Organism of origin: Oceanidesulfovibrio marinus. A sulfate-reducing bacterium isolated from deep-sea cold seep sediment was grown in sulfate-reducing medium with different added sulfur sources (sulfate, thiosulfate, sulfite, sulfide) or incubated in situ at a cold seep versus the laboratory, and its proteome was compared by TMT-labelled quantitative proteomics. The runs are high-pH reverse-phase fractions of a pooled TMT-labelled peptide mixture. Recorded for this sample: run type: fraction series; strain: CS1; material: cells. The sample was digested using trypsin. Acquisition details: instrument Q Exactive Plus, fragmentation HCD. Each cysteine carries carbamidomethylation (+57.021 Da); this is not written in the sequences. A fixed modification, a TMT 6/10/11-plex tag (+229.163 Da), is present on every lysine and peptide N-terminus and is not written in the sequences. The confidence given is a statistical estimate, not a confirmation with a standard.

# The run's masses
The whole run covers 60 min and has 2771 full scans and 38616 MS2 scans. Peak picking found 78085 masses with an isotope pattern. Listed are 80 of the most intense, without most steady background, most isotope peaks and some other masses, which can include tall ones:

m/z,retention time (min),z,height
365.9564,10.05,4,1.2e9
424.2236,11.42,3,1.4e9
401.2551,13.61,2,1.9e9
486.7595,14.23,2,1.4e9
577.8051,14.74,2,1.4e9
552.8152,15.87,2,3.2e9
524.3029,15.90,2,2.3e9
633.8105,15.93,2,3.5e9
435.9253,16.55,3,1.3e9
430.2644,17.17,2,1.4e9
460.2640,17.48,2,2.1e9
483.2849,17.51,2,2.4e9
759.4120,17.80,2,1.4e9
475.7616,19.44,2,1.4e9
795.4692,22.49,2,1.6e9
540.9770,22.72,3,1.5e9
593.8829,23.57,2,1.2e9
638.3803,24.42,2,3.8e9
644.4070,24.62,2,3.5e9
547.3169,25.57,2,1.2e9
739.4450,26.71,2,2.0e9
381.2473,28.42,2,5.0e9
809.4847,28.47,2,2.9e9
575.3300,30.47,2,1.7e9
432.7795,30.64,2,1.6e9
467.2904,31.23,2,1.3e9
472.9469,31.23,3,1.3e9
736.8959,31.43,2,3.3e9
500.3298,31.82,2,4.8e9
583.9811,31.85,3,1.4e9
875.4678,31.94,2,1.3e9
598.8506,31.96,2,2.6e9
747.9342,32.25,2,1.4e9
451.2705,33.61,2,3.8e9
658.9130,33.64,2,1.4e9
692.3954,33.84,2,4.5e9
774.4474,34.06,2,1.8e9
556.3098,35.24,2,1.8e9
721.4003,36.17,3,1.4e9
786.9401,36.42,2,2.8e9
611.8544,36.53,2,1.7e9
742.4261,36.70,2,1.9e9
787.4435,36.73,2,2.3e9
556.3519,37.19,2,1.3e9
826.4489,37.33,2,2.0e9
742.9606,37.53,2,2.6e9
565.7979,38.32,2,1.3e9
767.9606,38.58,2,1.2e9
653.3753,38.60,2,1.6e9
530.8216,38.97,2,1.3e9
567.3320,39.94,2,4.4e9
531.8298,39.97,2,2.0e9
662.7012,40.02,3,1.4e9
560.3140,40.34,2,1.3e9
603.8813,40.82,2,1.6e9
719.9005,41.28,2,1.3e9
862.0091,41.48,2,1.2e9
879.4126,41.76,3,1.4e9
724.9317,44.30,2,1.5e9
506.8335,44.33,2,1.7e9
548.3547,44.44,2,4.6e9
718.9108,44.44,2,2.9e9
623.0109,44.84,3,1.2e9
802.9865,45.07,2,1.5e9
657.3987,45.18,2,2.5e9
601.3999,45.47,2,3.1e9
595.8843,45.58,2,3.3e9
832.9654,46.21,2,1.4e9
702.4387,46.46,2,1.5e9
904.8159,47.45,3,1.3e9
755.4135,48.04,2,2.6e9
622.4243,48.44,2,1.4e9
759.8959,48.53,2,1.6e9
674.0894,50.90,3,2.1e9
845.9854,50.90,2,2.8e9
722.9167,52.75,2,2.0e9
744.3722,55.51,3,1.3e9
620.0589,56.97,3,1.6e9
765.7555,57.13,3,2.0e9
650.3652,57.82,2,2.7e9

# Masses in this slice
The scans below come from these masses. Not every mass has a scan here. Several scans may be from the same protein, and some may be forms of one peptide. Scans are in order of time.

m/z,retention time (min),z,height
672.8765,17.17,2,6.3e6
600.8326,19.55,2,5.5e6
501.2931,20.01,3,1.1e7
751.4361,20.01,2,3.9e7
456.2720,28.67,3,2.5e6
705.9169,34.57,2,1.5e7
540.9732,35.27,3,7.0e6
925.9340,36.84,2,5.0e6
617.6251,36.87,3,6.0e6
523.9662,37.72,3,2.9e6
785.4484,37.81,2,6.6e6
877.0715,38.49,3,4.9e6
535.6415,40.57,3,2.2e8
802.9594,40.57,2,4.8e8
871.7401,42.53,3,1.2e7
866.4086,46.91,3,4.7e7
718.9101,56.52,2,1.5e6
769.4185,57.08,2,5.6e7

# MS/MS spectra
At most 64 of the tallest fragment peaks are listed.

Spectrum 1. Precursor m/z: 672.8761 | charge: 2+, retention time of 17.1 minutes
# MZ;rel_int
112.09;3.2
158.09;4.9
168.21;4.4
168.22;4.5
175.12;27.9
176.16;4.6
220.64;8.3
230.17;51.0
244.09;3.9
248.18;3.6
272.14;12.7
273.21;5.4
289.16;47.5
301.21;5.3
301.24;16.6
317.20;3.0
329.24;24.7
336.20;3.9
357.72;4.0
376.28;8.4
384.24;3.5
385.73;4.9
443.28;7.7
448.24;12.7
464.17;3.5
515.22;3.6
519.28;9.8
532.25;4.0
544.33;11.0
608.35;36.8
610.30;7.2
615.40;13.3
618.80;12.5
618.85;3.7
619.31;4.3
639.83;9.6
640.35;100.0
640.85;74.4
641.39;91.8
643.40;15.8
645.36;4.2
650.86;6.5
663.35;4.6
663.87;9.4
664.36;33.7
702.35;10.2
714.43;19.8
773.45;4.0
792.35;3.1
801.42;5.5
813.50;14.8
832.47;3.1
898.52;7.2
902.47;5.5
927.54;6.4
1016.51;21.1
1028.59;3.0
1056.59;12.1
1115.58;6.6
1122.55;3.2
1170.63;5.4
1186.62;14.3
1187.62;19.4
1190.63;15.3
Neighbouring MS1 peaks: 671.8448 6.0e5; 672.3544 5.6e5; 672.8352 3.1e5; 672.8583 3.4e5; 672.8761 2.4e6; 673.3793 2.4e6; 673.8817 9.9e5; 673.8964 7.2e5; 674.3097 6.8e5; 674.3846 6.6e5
Peak identities: 230.17 = cleaved tag, 289.16 = y2, 664.36 = p-NH3++, 175.12 = y1, 329.24 = b1, 1016.51 = y9, 714.43 = b5, 301.24 = a1, 643.40 = b4, 813.50 = b6, 615.40 = a4, 272.14 = y2-NH3, 1056.59 = b8, 544.33 = b3, 702.35 = y6, 663.87 = p-H2O++, 443.28 = b2, 927.54 = b7, 902.47 = y8, 801.42 = y7, 1170.63 = b9, 158.09 = y1-NH3, 532.25 = y4, 515.22 = y4-NH3, 112.09 = immonium R-NH3, 1028.59 = a8
Candidate peptides:
- VNTVAVNENR (confidence 99%)
Source protein: Dissimilatory-type sulfite reductase subunit beta (dsrB, A0A6P1ZKV4)

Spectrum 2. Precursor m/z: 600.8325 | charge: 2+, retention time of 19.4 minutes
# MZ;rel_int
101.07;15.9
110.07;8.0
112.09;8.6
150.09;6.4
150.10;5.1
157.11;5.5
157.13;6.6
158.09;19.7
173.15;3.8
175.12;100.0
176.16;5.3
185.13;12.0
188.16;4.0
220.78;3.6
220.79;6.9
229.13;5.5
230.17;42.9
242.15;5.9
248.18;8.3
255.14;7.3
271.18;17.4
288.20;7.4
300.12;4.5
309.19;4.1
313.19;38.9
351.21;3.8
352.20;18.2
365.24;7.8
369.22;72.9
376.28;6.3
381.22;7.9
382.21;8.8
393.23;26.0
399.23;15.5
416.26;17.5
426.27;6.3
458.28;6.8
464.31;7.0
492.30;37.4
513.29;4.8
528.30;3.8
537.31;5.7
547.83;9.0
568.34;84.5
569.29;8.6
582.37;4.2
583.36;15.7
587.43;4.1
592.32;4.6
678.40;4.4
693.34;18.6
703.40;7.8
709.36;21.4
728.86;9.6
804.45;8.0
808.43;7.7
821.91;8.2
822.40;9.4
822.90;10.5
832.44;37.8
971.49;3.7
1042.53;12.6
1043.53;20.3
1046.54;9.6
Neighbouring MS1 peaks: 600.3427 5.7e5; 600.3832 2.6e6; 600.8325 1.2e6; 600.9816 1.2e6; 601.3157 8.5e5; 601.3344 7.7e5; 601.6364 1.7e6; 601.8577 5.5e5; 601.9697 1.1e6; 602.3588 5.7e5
Peak identities: 175.12 = y1, 369.22 = y3, 230.17 = cleaved tag, 832.44 = b5, 492.30 = b2, 393.23 = b1, 709.36 = y6, 158.09 = y1-NH3, 352.20 = y3-NH3, 112.09 = immonium R-NH3, 804.45 = a5, 703.40 = b4, 365.24 = a1, 808.43 = y7, 255.14 = y2-NH3, 464.31 = a2, 157.11 = y1-H2O, 592.32 = p-NH3++, 351.21 = y3-H2O
Candidate peptides:
- YVPNEPPR (confidence 98%)
Source protein: Dissimilatory-type sulfite reductase subunit beta (dsrB, A0A6P1ZKV4)

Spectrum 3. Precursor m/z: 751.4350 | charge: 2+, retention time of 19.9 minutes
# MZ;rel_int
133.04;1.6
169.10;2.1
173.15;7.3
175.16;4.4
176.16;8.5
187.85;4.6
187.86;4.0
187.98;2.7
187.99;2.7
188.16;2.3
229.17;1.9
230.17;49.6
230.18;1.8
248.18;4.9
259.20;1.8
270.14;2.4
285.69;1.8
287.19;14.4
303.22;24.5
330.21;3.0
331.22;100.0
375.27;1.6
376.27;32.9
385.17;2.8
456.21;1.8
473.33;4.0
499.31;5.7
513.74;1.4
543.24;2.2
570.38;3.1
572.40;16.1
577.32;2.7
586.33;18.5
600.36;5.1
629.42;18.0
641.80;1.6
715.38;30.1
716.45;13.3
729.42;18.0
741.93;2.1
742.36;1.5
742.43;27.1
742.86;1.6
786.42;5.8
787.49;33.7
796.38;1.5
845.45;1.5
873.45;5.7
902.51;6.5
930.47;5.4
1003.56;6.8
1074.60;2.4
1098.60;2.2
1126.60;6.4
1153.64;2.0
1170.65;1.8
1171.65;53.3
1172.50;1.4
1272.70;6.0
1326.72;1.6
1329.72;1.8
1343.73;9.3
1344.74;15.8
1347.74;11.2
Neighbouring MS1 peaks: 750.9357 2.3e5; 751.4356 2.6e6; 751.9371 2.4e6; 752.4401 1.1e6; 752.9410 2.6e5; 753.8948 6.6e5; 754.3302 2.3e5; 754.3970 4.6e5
Peak identities: 331.22 = b1, 1171.65 = y10, 230.17 = cleaved tag, 787.49 = y6, 376.27 = y1, 715.38 = b5, 742.43 = p-H2O++, 303.22 = a1, 586.33 = y10++, 629.42 = y4, 572.40 = y3, 716.45 = y5, 1003.56 = y8, 902.51 = y7, 1126.60 = b10, 786.42 = b6, 499.31 = b3, 873.45 = b7, 930.47 = b8, 600.36 = b4, 385.17 = int. PATD, 577.32 = y10-H2O++, 270.14 = int. PAT, 1074.60 = y9, 1098.60 = a10, 543.24 = int. PATDAS, 169.10 = int. PA, 1153.64 = y10-H2O, 456.21 = int. PATDA, 845.45 = a7
Candidate peptides:
- TPATDASGPVK (confidence 99%)
Source protein: Dissimilatory-type sulfite reductase subunit beta (dsrB, A0A6P1ZKV4)

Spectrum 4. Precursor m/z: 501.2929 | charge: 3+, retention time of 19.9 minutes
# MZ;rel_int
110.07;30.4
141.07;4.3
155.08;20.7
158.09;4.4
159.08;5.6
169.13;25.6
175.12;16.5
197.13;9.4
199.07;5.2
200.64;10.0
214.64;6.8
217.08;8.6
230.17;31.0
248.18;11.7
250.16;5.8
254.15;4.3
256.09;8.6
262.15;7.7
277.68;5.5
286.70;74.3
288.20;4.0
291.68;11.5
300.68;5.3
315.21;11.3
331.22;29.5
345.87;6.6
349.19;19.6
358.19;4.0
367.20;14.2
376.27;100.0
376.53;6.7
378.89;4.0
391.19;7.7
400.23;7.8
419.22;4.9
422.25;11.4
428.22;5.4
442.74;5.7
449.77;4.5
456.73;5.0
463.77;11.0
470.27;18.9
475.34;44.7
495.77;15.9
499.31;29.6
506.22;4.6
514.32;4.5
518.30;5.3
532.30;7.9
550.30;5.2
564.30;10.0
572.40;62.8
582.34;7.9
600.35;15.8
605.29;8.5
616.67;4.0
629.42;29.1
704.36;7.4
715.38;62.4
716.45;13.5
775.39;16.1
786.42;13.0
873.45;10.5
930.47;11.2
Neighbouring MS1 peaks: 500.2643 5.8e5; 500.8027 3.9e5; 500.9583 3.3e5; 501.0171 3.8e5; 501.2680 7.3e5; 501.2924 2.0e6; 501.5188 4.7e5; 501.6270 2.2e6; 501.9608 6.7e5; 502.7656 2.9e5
The same neutral mass as scan 3, at another charge and at about the same time. Shared peaks include scan 3's b5, b6, b7, b8, y1, y3, y4 and y5.
Peak identities: 376.27 = y1, 286.70 = y3++, 572.40 = y3, 715.38 = b5, 475.34 = y2, 230.17 = cleaved tag, 499.31 = b3, 331.22 = b1, 629.42 = y4, 169.13 = int. PV-CO, 155.08 = int. GP, 600.35 = b4, 716.45 = y5, 786.42 = b6, 315.21 = y4++, 930.47 = b8, 873.45 = b7, 197.13 = int. PV, 217.08 = int. TD, 582.34 = b4-H2O, 159.08 = int. AS, 199.07 = int. TD-H2O, 141.07 = int. AS-H2O, 254.15 = int. GPV
Candidate peptides:
- TPATDASGPVK (confidence 99%)
Source protein: Dissimilatory-type sulfite reductase subunit beta (dsrB, A0A6P1ZKV4)

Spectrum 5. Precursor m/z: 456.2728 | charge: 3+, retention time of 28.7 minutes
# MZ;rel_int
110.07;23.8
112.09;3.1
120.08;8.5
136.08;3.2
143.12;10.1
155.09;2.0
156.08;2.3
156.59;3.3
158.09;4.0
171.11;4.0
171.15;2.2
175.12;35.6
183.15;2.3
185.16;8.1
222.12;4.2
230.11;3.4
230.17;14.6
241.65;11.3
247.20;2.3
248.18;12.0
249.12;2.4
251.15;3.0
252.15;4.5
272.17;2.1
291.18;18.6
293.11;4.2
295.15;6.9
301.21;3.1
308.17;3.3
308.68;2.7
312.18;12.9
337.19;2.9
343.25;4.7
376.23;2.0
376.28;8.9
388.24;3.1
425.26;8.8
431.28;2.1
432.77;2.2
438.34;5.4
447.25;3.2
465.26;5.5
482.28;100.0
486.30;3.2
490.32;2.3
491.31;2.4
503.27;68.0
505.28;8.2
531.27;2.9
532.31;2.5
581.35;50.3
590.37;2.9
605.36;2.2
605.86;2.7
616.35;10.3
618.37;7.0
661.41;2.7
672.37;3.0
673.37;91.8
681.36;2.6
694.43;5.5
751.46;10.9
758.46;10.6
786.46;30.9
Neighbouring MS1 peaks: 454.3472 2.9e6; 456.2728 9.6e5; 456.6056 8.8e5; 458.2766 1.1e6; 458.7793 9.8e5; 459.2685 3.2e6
Peak identities: 482.28 = y4, 673.37 = b5, 503.27 = b3, 581.35 = y5, 175.12 = y1, 786.46 = b6, 110.07 = immonium H, 291.18 = y5++, 230.17 = cleaved tag, 312.18 = y2, 241.65 = y4++, 751.46 = y7, 758.46 = a6, 616.35 = b4, 143.12 = int. IG-CO, 425.26 = y3, 295.15 = y2-NH3, 465.26 = y4-NH3, 694.43 = y6, 171.11 = int. IG, 158.09 = y1-NH3, 308.17 = int. GIH, 156.59 = y2++, 301.21 = b1, 388.24 = b2, 112.09 = immonium R-NH3, 251.15 = int. IH, 432.77 = y8++, 376.23 = y7++
Candidate peptides:
- ASDIGLVGIHR (confidence 99%)
Source protein: Dissimilatory-type sulfite reductase subunit beta (dsrB, A0A6P1ZKV4)

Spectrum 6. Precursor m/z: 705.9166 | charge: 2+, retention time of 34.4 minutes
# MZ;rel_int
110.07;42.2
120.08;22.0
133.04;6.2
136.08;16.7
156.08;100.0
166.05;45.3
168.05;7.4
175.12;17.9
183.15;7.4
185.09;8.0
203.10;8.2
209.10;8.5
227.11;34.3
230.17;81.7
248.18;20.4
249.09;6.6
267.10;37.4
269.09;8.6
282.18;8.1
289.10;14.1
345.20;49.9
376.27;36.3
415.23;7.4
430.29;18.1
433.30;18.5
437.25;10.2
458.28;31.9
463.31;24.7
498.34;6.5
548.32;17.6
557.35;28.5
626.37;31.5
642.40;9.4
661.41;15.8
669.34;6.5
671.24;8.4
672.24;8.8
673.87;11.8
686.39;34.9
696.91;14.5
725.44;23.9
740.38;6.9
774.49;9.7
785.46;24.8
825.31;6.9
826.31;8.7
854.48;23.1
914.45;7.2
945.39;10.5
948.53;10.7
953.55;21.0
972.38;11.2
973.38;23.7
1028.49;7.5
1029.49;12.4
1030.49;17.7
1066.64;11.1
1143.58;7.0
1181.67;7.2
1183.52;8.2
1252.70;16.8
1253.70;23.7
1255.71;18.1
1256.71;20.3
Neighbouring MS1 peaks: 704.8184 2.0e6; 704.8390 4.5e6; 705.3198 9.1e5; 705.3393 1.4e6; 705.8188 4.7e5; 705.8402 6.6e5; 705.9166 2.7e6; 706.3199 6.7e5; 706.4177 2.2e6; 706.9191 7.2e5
Peak identities: 230.17 = cleaved tag, 345.20 = b1, 376.27 = y1, 686.39 = b4, 458.28 = b2, 626.37 = y3, 557.35 = b3, 785.46 = b5, 463.31 = y2, 725.44 = y4, 854.48 = y5, 953.55 = y6, 430.29 = a2, 136.08 = immonium Y, 696.91 = p-H2O++, 1066.64 = y7, 948.53 = b6
Candidate peptides:
- N(deam)IVEVYSK (confidence 99%)
Source protein: Dissimilatory-type sulfite reductase subunit beta (dsrB, A0A6P1ZKV4)

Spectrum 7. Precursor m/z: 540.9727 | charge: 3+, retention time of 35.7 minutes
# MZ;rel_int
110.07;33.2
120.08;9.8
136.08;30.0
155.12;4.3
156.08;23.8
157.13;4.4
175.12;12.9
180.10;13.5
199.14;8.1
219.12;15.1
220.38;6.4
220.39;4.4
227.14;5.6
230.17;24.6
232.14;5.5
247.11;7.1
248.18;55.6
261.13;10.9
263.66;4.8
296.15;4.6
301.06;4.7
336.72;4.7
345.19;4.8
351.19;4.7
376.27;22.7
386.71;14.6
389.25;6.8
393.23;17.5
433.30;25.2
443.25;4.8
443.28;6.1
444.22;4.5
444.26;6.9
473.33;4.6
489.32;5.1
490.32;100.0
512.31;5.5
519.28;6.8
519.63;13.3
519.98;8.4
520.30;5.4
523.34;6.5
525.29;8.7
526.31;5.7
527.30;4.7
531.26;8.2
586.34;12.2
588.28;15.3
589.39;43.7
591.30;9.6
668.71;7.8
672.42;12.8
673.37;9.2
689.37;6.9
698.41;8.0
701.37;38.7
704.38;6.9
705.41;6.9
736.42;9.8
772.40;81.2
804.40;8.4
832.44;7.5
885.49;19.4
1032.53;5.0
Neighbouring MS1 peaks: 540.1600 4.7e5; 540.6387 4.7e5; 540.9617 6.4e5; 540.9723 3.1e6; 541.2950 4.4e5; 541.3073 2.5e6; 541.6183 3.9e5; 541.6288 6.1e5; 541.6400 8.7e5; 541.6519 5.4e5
Peak identities: 490.32 = y3, 772.40 = b6, 589.39 = y4, 701.37 = b5, 433.30 = y2, 230.17 = cleaved tag, 376.27 = y1, 885.49 = b7, 588.28 = b4, 219.12 = int. M(ox)V-CO, 672.42 = y5-CH4SO, 261.13 = int. IM(ox), 736.42 = y5, 673.37 = a5, 531.26 = b3, 247.11 = int. M(ox)V, 1032.53 = b8
Candidate peptides:
- EGDGIAIM(ox)VGGK (confidence 99%)
Source protein: Dissimilatory-type sulfite reductase subunit beta (dsrB, A0A6P1ZKV4)

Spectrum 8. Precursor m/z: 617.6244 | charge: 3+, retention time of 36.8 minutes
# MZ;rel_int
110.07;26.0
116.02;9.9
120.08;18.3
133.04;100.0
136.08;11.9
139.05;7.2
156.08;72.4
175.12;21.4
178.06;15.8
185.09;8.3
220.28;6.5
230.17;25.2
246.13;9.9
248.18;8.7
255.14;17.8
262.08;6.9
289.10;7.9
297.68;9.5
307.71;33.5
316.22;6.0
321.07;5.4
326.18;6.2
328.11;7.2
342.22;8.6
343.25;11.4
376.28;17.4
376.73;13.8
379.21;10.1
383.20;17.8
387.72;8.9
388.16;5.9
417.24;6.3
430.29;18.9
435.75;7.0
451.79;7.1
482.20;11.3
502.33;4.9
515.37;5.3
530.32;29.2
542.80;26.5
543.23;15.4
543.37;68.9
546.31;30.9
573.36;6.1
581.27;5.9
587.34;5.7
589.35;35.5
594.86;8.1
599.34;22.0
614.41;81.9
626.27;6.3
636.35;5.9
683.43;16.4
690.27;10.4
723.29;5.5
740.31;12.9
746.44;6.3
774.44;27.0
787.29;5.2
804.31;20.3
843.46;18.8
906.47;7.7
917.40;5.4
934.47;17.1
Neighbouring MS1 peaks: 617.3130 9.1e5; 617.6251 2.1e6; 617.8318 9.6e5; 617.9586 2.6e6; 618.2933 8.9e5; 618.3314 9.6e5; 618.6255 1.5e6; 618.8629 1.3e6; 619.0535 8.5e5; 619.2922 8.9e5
Peak identities: 133.04 = immonium C(cam), 614.41 = b4, 156.08 = y1, 543.37 = b3, 774.44 = b5, 110.07 = immonium H, 230.17 = cleaved tag, 804.31 = y7, 430.29 = b2, 255.14 = y2, 383.20 = y4, 934.47 = b6, 543.23 = y5, 740.31 = y7-CH4SO, 343.25 = b1, 690.27 = y6, 289.10 = int. CGA, 906.47 = a6, 626.27 = y6-CH4SO, 746.44 = a5, 326.18 = y3, 388.16 = int. CLN, 917.40 = y8, 515.37 = a3, 787.29 = y7-NH3
Candidate peptides:
- ISLACCLNM(ox)CGAVH (confidence 99%)
Source protein: Dissimilatory-type sulfite reductase subunit beta (dsrB, A0A6P1ZKV4)

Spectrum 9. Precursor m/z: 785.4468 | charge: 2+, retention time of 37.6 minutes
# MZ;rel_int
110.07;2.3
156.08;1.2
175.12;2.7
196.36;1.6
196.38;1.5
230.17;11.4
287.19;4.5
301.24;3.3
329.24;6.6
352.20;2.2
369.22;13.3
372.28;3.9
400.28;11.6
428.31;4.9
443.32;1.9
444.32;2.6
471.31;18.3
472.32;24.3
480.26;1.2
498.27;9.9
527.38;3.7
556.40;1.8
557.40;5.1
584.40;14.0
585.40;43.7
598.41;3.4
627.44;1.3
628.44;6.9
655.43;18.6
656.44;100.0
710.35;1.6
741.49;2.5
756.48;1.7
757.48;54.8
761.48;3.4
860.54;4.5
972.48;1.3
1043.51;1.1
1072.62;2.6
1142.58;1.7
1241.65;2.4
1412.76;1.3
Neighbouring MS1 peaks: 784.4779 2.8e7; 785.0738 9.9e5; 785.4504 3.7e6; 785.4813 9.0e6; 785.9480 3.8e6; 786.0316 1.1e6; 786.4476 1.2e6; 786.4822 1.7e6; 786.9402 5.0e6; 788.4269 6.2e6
Against scan 2, the neutral mass is about 369.23 Da heavier. Shared peaks include scan 2's y1 and y3. Moved by the same mass: scan 2's b4 to 1072.62 (b8 here).
Peak identities: 369.22 = y3, 230.17 = cleaved tag, 498.27 = y4, 329.24 = b1, 428.31 = b2, 860.54 = b6, 527.38 = b3, 761.48 = b5, 598.41 = b4, 301.24 = a1, 175.12 = y1, 1072.62 = b8, 1241.65 = y11, 352.20 = y3-NH3, 1142.58 = y10, 710.35 = y6, 972.48 = y8, 480.26 = y4-H2O, 1043.51 = y9
Candidate peptides:
- VVVAYVPN(deam)EPPR (confidence 99%)
Source protein: Dissimilatory-type sulfite reductase subunit beta (dsrB, A0A6P1ZKV4)

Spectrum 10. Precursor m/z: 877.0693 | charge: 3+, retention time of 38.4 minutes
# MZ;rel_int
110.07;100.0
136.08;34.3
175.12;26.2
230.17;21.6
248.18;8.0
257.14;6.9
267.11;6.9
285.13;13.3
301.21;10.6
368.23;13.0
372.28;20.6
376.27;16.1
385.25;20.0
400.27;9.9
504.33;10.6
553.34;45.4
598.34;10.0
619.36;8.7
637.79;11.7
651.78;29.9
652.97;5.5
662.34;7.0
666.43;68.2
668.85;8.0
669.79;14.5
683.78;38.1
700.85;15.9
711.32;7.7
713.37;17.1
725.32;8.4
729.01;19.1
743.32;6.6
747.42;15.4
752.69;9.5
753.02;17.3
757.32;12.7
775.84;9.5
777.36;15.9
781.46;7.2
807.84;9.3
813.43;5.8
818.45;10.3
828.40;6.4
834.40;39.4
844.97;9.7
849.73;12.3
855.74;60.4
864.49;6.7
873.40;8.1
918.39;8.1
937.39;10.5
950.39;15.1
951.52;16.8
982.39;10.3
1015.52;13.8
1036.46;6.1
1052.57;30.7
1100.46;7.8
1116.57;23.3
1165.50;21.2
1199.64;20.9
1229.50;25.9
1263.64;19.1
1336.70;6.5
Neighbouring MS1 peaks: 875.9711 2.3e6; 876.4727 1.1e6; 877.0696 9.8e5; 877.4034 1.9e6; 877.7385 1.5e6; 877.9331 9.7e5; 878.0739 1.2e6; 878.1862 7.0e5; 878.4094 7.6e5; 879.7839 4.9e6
Peak identities: 110.07 = immonium H, 666.43 = y6, 855.74 = p-CH4SO+++, 553.34 = y5, 683.78 = b9++, 136.08 = immonium Y, 1052.57 = y10-CH4SO, 175.12 = y1, 1229.50 = b8, 1116.57 = y10, 230.17 = cleaved tag, 1165.50 = b8-CH4SO, 1199.64 = y11-CH4SO, 372.28 = a2, 385.25 = y3, 1263.64 = y11, 713.37 = b5-CH4SO, 951.52 = y9-CH4SO, 777.36 = b5, 700.85 = y12++, 1015.52 = y9, 285.13 = int. HF, 368.23 = y3-NH3, 757.32 = b10++, 301.21 = b1, 937.39 = b6, 982.39 = b14++, 598.34 = b4-CH4SO, 400.27 = b2, 807.84 = b11++, 873.40 = b6-CH4SO, 668.85 = y12-CH4SO++, 1100.46 = b7, 781.46 = y7, 662.34 = b4, 257.14 = int. HF-CO, 267.11 = int. EH, 864.49 = y8-CH4SO, 1336.70 = y12-CH4SO, 1036.46 = b7-CH4SO
Candidate peptides:
- AVM(ox)DDCYEHFTSM(ox)DLPAPLR (confidence 99%)
Source protein: Dissimilatory-type sulfite reductase subunit beta (dsrB, A0A6P1ZKV4)

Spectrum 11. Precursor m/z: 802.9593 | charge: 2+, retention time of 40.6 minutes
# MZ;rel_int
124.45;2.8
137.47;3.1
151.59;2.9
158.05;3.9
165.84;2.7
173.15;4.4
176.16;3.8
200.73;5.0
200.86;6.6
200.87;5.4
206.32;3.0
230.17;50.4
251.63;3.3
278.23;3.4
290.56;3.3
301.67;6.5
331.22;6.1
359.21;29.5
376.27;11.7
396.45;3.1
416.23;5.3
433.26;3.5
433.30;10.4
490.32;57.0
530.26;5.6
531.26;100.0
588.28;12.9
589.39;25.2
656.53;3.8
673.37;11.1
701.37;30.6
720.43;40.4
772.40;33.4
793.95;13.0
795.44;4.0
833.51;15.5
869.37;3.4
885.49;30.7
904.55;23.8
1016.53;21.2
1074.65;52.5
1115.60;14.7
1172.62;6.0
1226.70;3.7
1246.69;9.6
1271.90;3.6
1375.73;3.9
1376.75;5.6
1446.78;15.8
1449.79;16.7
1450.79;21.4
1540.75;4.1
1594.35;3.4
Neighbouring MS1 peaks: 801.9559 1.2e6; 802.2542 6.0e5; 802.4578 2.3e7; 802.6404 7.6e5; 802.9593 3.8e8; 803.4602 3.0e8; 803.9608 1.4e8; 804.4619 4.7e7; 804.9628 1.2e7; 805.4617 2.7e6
Compared with scan 7, this peptide measures about 15.99 Da lighter. Recurring here: that scan's b4, b5, b6, b7, y1, y2, y3 and y4. Moved by the same mass: that scan's b8 to 1016.53, y5 to 720.43.
Peak identities: 531.26 = b3, 490.32 = y3, 1074.65 = y9, 230.17 = cleaved tag, 720.43 = y5, 772.40 = b6, 885.49 = b7, 701.37 = b5, 359.21 = b1, 589.39 = y4, 904.55 = y7, 1016.53 = b8, 833.51 = y6, 1115.60 = b9, 793.95 = p-H2O++, 588.28 = b4, 376.27 = y1, 673.37 = a5, 433.30 = y2, 1246.69 = y11, 331.22 = a1, 1172.62 = b10, 416.23 = b2
Candidate peptides:
- EGDGIAIMVGGK (confidence 99%)
Source protein: Dissimilatory-type sulfite reductase subunit beta (dsrB, A0A6P1ZKV4)

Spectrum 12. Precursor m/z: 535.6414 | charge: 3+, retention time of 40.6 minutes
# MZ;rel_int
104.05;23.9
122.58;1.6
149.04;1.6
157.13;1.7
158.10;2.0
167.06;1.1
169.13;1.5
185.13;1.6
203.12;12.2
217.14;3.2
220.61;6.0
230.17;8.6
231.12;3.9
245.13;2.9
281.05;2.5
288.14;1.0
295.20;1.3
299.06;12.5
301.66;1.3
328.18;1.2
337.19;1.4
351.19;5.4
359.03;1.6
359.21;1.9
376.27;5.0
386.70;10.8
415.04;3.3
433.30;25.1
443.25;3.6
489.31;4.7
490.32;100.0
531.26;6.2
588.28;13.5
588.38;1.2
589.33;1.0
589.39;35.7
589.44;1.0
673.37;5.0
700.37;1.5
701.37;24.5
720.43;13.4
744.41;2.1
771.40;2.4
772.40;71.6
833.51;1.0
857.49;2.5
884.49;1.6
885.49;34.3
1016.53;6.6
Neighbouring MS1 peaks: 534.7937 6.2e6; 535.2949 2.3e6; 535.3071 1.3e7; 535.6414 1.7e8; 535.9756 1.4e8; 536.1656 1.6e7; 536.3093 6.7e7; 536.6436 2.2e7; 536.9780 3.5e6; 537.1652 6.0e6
Same neutral mass as scan 11, in a different charge state and at about the same time. Shared peaks include that scan's b7, b8, y1, y2, y3, y4, y5 and y6.
Peak identities: 490.32 = y3, 772.40 = b6, 589.39 = y4, 885.49 = b7, 433.30 = y2, 701.37 = b5, 104.05 = immonium M, 588.28 = b4, 720.43 = y5, 203.12 = int. MV-CO, 230.17 = cleaved tag, 1016.53 = b8, 531.26 = b3, 376.27 = y1, 673.37 = a5, 231.12 = int. MV, 217.14 = int. IM-CO, 245.13 = int. IM, 857.49 = a7, 744.41 = a6, 359.21 = b1, 157.13 = int. IA-CO, 185.13 = int. IA, 295.20 = y4++, 833.51 = y6, 288.14 = int. MVG
Candidate peptides:
- EGDGIAIMVGGK (confidence 99%)
Source protein: Dissimilatory-type sulfite reductase subunit beta (dsrB, A0A6P1ZKV4)

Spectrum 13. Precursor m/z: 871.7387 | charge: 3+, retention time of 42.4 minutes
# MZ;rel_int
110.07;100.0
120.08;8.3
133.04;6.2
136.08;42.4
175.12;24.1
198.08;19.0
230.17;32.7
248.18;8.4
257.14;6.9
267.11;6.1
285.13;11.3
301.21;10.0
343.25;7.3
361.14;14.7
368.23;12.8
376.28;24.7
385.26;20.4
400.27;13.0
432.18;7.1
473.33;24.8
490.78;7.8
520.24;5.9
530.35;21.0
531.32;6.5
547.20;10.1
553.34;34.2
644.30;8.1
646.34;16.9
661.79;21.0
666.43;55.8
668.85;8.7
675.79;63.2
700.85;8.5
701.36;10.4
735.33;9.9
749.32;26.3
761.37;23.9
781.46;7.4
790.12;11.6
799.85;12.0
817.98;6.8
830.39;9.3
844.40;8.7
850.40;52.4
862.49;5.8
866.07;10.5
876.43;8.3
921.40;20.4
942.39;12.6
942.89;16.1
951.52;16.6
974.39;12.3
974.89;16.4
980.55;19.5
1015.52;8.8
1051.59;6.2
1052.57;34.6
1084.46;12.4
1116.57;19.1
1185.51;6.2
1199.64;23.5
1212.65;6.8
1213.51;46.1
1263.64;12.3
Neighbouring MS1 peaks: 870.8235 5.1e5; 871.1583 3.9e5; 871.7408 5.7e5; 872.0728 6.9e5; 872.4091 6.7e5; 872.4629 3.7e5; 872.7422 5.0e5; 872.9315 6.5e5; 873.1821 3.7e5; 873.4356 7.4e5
Compared with scan 10, the neutral mass is about 15.99 Da lighter. Shared peaks include that scan's y3, y5, y6, y7, y9, y10, y11 and y12++. Shifted by that mass: scan 10's b4 to 646.34, b5 to 761.37, b6 to 921.40, b7 to 1084.46, b8 to 1213.51.
Peak identities: 110.07 = immonium H, 675.79 = b9++, 666.43 = y6, 850.40 = p-CH4SO+++, 1213.51 = b8, 136.08 = immonium Y, 1052.57 = y10-CH4SO, 553.34 = y5, 230.17 = cleaved tag, 749.32 = b10++, 175.12 = y1, 761.37 = b5, 1199.64 = y11-CH4SO, 385.26 = y3, 921.40 = b6, 1116.57 = y10, 646.34 = b4, 951.52 = y9-CH4SO, 974.89 = b14++ 13C, 400.27 = b2, 368.23 = y3-NH3, 1084.46 = b7, 974.39 = b14++, 1263.64 = y11, 799.85 = b11++, 285.13 = int. HF, 866.07 = p-NH3+++, 701.36 = y12++ 13C, 301.21 = b1, 1015.52 = y9, 668.85 = y12-CH4SO++, 700.85 = y12++, 120.08 = immonium F, 781.46 = y7, 257.14 = int. HF-CO, 531.32 = b3, 1185.51 = a8, 133.04 = immonium C(cam), 267.11 = int. EH
Candidate peptides:
- AVMDDCYEHFTSM(ox)DLPAPLR (confidence 99%)
Source protein: Dissimilatory-type sulfite reductase subunit beta (dsrB, A0A6P1ZKV4)

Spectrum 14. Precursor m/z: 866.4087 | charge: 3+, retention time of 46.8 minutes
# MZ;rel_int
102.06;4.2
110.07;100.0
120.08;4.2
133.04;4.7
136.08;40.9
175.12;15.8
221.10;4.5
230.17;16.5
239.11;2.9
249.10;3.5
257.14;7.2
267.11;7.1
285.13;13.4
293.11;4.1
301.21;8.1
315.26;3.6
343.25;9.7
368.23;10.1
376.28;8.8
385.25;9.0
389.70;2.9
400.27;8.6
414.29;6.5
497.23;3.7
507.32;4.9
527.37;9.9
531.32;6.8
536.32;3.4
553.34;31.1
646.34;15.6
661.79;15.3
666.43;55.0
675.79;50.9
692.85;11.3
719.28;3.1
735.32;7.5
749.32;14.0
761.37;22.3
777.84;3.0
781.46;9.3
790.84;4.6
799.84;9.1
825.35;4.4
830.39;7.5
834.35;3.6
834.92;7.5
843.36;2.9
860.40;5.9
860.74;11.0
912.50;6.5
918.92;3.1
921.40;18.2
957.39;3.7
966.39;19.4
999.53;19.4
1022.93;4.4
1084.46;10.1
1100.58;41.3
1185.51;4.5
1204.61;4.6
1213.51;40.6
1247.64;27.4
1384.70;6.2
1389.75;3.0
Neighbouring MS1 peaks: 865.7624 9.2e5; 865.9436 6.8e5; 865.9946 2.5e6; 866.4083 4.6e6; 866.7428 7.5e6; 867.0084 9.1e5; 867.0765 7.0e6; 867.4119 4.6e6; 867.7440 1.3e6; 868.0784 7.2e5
Compared with scan 13, the neutral mass is about 15.99 Da lighter. Shared peaks include scan 13's b9++, b10++, b11++, y1, y3, y5, y6 and y7. Moved by the same mass, divided by the ion's charge: scan 13's b14++ to 966.39, y9 to 999.53, y10 to 1100.58, y11 to 1247.64, y12++ to 692.85.
Peak identities: 110.07 = immonium H, 666.43 = y6, 675.79 = b9++, 1100.58 = y10, 136.08 = immonium Y, 1213.51 = b8, 553.34 = y5, 1247.64 = y11, 761.37 = b5, 966.39 = b14++, 999.53 = y9, 921.40 = b6, 230.17 = cleaved tag, 175.12 = y1, 646.34 = b4, 749.32 = b10++, 285.13 = int. HF, 692.85 = y12++, 860.74 = p-NH3+++, 368.23 = y3-NH3, 1084.46 = b7, 781.46 = y7, 799.84 = b11++, 385.25 = y3, 400.27 = b2, 301.21 = b1, 830.39 = y14-NH3++, 257.14 = int. HF-CO, 267.11 = int. EH, 531.32 = b3, 912.50 = y8, 1384.70 = y12, 860.40 = p-H2O+++, 133.04 = immonium C(cam), 790.84 = b11-H2O++, 1185.51 = a8, 1022.93 = b15++, 120.08 = immonium F, 102.06 = immonium E, 293.11 = int. YE, 957.39 = b14-H2O++, 834.35 = b12-H2O++, 249.10 = int. EH-H2O, 536.32 = y5-NH3, 918.92 = y15++, 843.36 = b12++, 239.11 = int. EH-CO
Candidate peptides:
- AVMDDCYEHFTSMDLPAPLR (confidence 99%)
Source protein: Dissimilatory-type sulfite reductase subunit beta (dsrB, A0A6P1ZKV4)

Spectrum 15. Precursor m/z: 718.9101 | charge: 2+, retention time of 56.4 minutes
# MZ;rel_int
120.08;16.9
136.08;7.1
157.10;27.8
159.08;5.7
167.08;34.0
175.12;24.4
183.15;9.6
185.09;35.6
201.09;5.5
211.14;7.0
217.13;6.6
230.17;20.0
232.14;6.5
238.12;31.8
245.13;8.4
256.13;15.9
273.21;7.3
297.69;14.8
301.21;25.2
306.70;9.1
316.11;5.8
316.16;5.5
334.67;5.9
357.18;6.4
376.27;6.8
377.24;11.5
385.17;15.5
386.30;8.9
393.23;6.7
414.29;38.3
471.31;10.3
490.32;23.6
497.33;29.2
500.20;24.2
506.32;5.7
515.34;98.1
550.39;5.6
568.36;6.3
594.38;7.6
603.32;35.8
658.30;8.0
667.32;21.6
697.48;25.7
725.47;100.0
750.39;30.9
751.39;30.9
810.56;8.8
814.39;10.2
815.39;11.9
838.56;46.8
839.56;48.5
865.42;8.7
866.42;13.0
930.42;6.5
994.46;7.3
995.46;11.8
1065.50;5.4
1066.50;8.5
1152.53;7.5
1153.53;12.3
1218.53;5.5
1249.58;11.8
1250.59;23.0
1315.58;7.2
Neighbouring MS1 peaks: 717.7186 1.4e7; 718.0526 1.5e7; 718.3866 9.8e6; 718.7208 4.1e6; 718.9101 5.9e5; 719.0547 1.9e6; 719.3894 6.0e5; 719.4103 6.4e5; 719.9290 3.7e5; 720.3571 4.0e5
Peak identities: none
Candidate peptides: unassigned
Seems to contain ions of: AITPILPSAEDFPFTM(ox)R (3+), giving 175.12 = y1, 414.29 = b2, 515.34 = b3, 667.32 = y5, 725.47 = b5, 814.39 = y6, 838.56 = b6

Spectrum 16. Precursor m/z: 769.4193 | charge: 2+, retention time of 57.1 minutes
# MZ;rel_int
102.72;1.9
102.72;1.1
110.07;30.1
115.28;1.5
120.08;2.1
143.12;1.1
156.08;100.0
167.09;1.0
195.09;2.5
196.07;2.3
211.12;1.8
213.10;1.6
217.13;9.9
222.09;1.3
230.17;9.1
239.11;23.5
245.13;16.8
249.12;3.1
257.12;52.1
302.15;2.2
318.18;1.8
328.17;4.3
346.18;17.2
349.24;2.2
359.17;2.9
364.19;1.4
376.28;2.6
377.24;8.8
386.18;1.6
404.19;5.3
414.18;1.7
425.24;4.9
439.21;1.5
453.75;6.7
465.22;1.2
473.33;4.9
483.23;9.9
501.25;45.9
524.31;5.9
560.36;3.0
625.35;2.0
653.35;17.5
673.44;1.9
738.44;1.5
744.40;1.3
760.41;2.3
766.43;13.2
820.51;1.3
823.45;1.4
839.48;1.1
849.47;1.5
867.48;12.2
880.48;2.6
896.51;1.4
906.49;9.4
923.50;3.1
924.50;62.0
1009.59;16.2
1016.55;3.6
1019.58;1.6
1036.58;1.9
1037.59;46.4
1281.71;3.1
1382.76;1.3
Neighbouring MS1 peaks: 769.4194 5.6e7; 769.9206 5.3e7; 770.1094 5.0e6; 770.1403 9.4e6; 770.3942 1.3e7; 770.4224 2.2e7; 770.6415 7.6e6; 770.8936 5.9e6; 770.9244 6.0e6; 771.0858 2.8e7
Peak identities: 156.08 = y1, 924.50 = b6, 257.12 = y2, 1037.59 = b7, 501.25 = y4, 110.07 = immonium H, 239.11 = y2-H2O, 653.35 = b3, 346.18 = int. PFT, 245.13 = int. PF, 1009.59 = a7, 766.43 = b4, 867.48 = b5, 217.13 = int. PF-CO, 483.23 = y4-H2O, 906.49 = b6-H2O, 230.17 = cleaved tag, 377.24 = b1, 524.31 = b2, 404.19 = y3, 328.17 = int. PFT-H2O, 1281.71 = b9, 249.12 = int. FT, 760.41 = p-H2O++, 349.24 = a1, 120.08 = immonium F, 625.35 = a3, 1019.58 = b7-H2O, 386.18 = y3-H2O, 849.47 = b5-H2O, 738.44 = a4, 896.51 = a6, 1382.76 = b10, 839.48 = a5
Candidate peptides:
- FFELTGIPFTH (confidence 99%)
Source protein: Dissimilatory-type sulfite reductase subunit beta (dsrB, A0A6P1ZKV4)

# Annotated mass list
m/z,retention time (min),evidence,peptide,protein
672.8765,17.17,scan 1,VNTVAVNENR,dsrB
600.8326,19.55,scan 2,YVPNEPPR,dsrB
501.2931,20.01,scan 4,TPATDASGPVK,dsrB
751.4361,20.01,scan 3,TPATDASGPVK,dsrB
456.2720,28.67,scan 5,ASDIGLVGIHR,dsrB
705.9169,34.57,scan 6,N(deam)IVEVYSK,dsrB
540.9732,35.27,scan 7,EGDGIAIM(ox)VGGK,dsrB
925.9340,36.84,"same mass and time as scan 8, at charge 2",ISLACCLNM(ox)CGAVH,dsrB
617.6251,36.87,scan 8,ISLACCLNM(ox)CGAVH,dsrB
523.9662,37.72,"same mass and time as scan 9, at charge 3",VVVAYVPN(deam)EPPR,dsrB
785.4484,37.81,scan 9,VVVAYVPN(deam)EPPR,dsrB
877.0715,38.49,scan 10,AVM(ox)DDCYEHFTSM(ox)DLPAPLR,dsrB
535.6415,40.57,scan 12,EGDGIAIMVGGK,dsrB
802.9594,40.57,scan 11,EGDGIAIMVGGK,dsrB
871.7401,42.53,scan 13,AVMDDCYEHFTSM(ox)DLPAPLR,dsrB
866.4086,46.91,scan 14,AVMDDCYEHFTSMDLPAPLR,dsrB
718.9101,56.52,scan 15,unlabelled,-
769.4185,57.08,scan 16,FFELTGIPFTH,dsrB

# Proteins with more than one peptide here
- Scans 1, 2, 3, 4, 5, 6, 7, 8, 9, 10, 11, 12, 13, 14 and 16: 10 peptides of Dissimilatory-type sulfite reductase subunit beta (dsrB, A0A6P1ZKV4). These scans cover residues 153-208, 248-257, 277-288, 301-312, 322-329 and 349-359 of its 386 residues.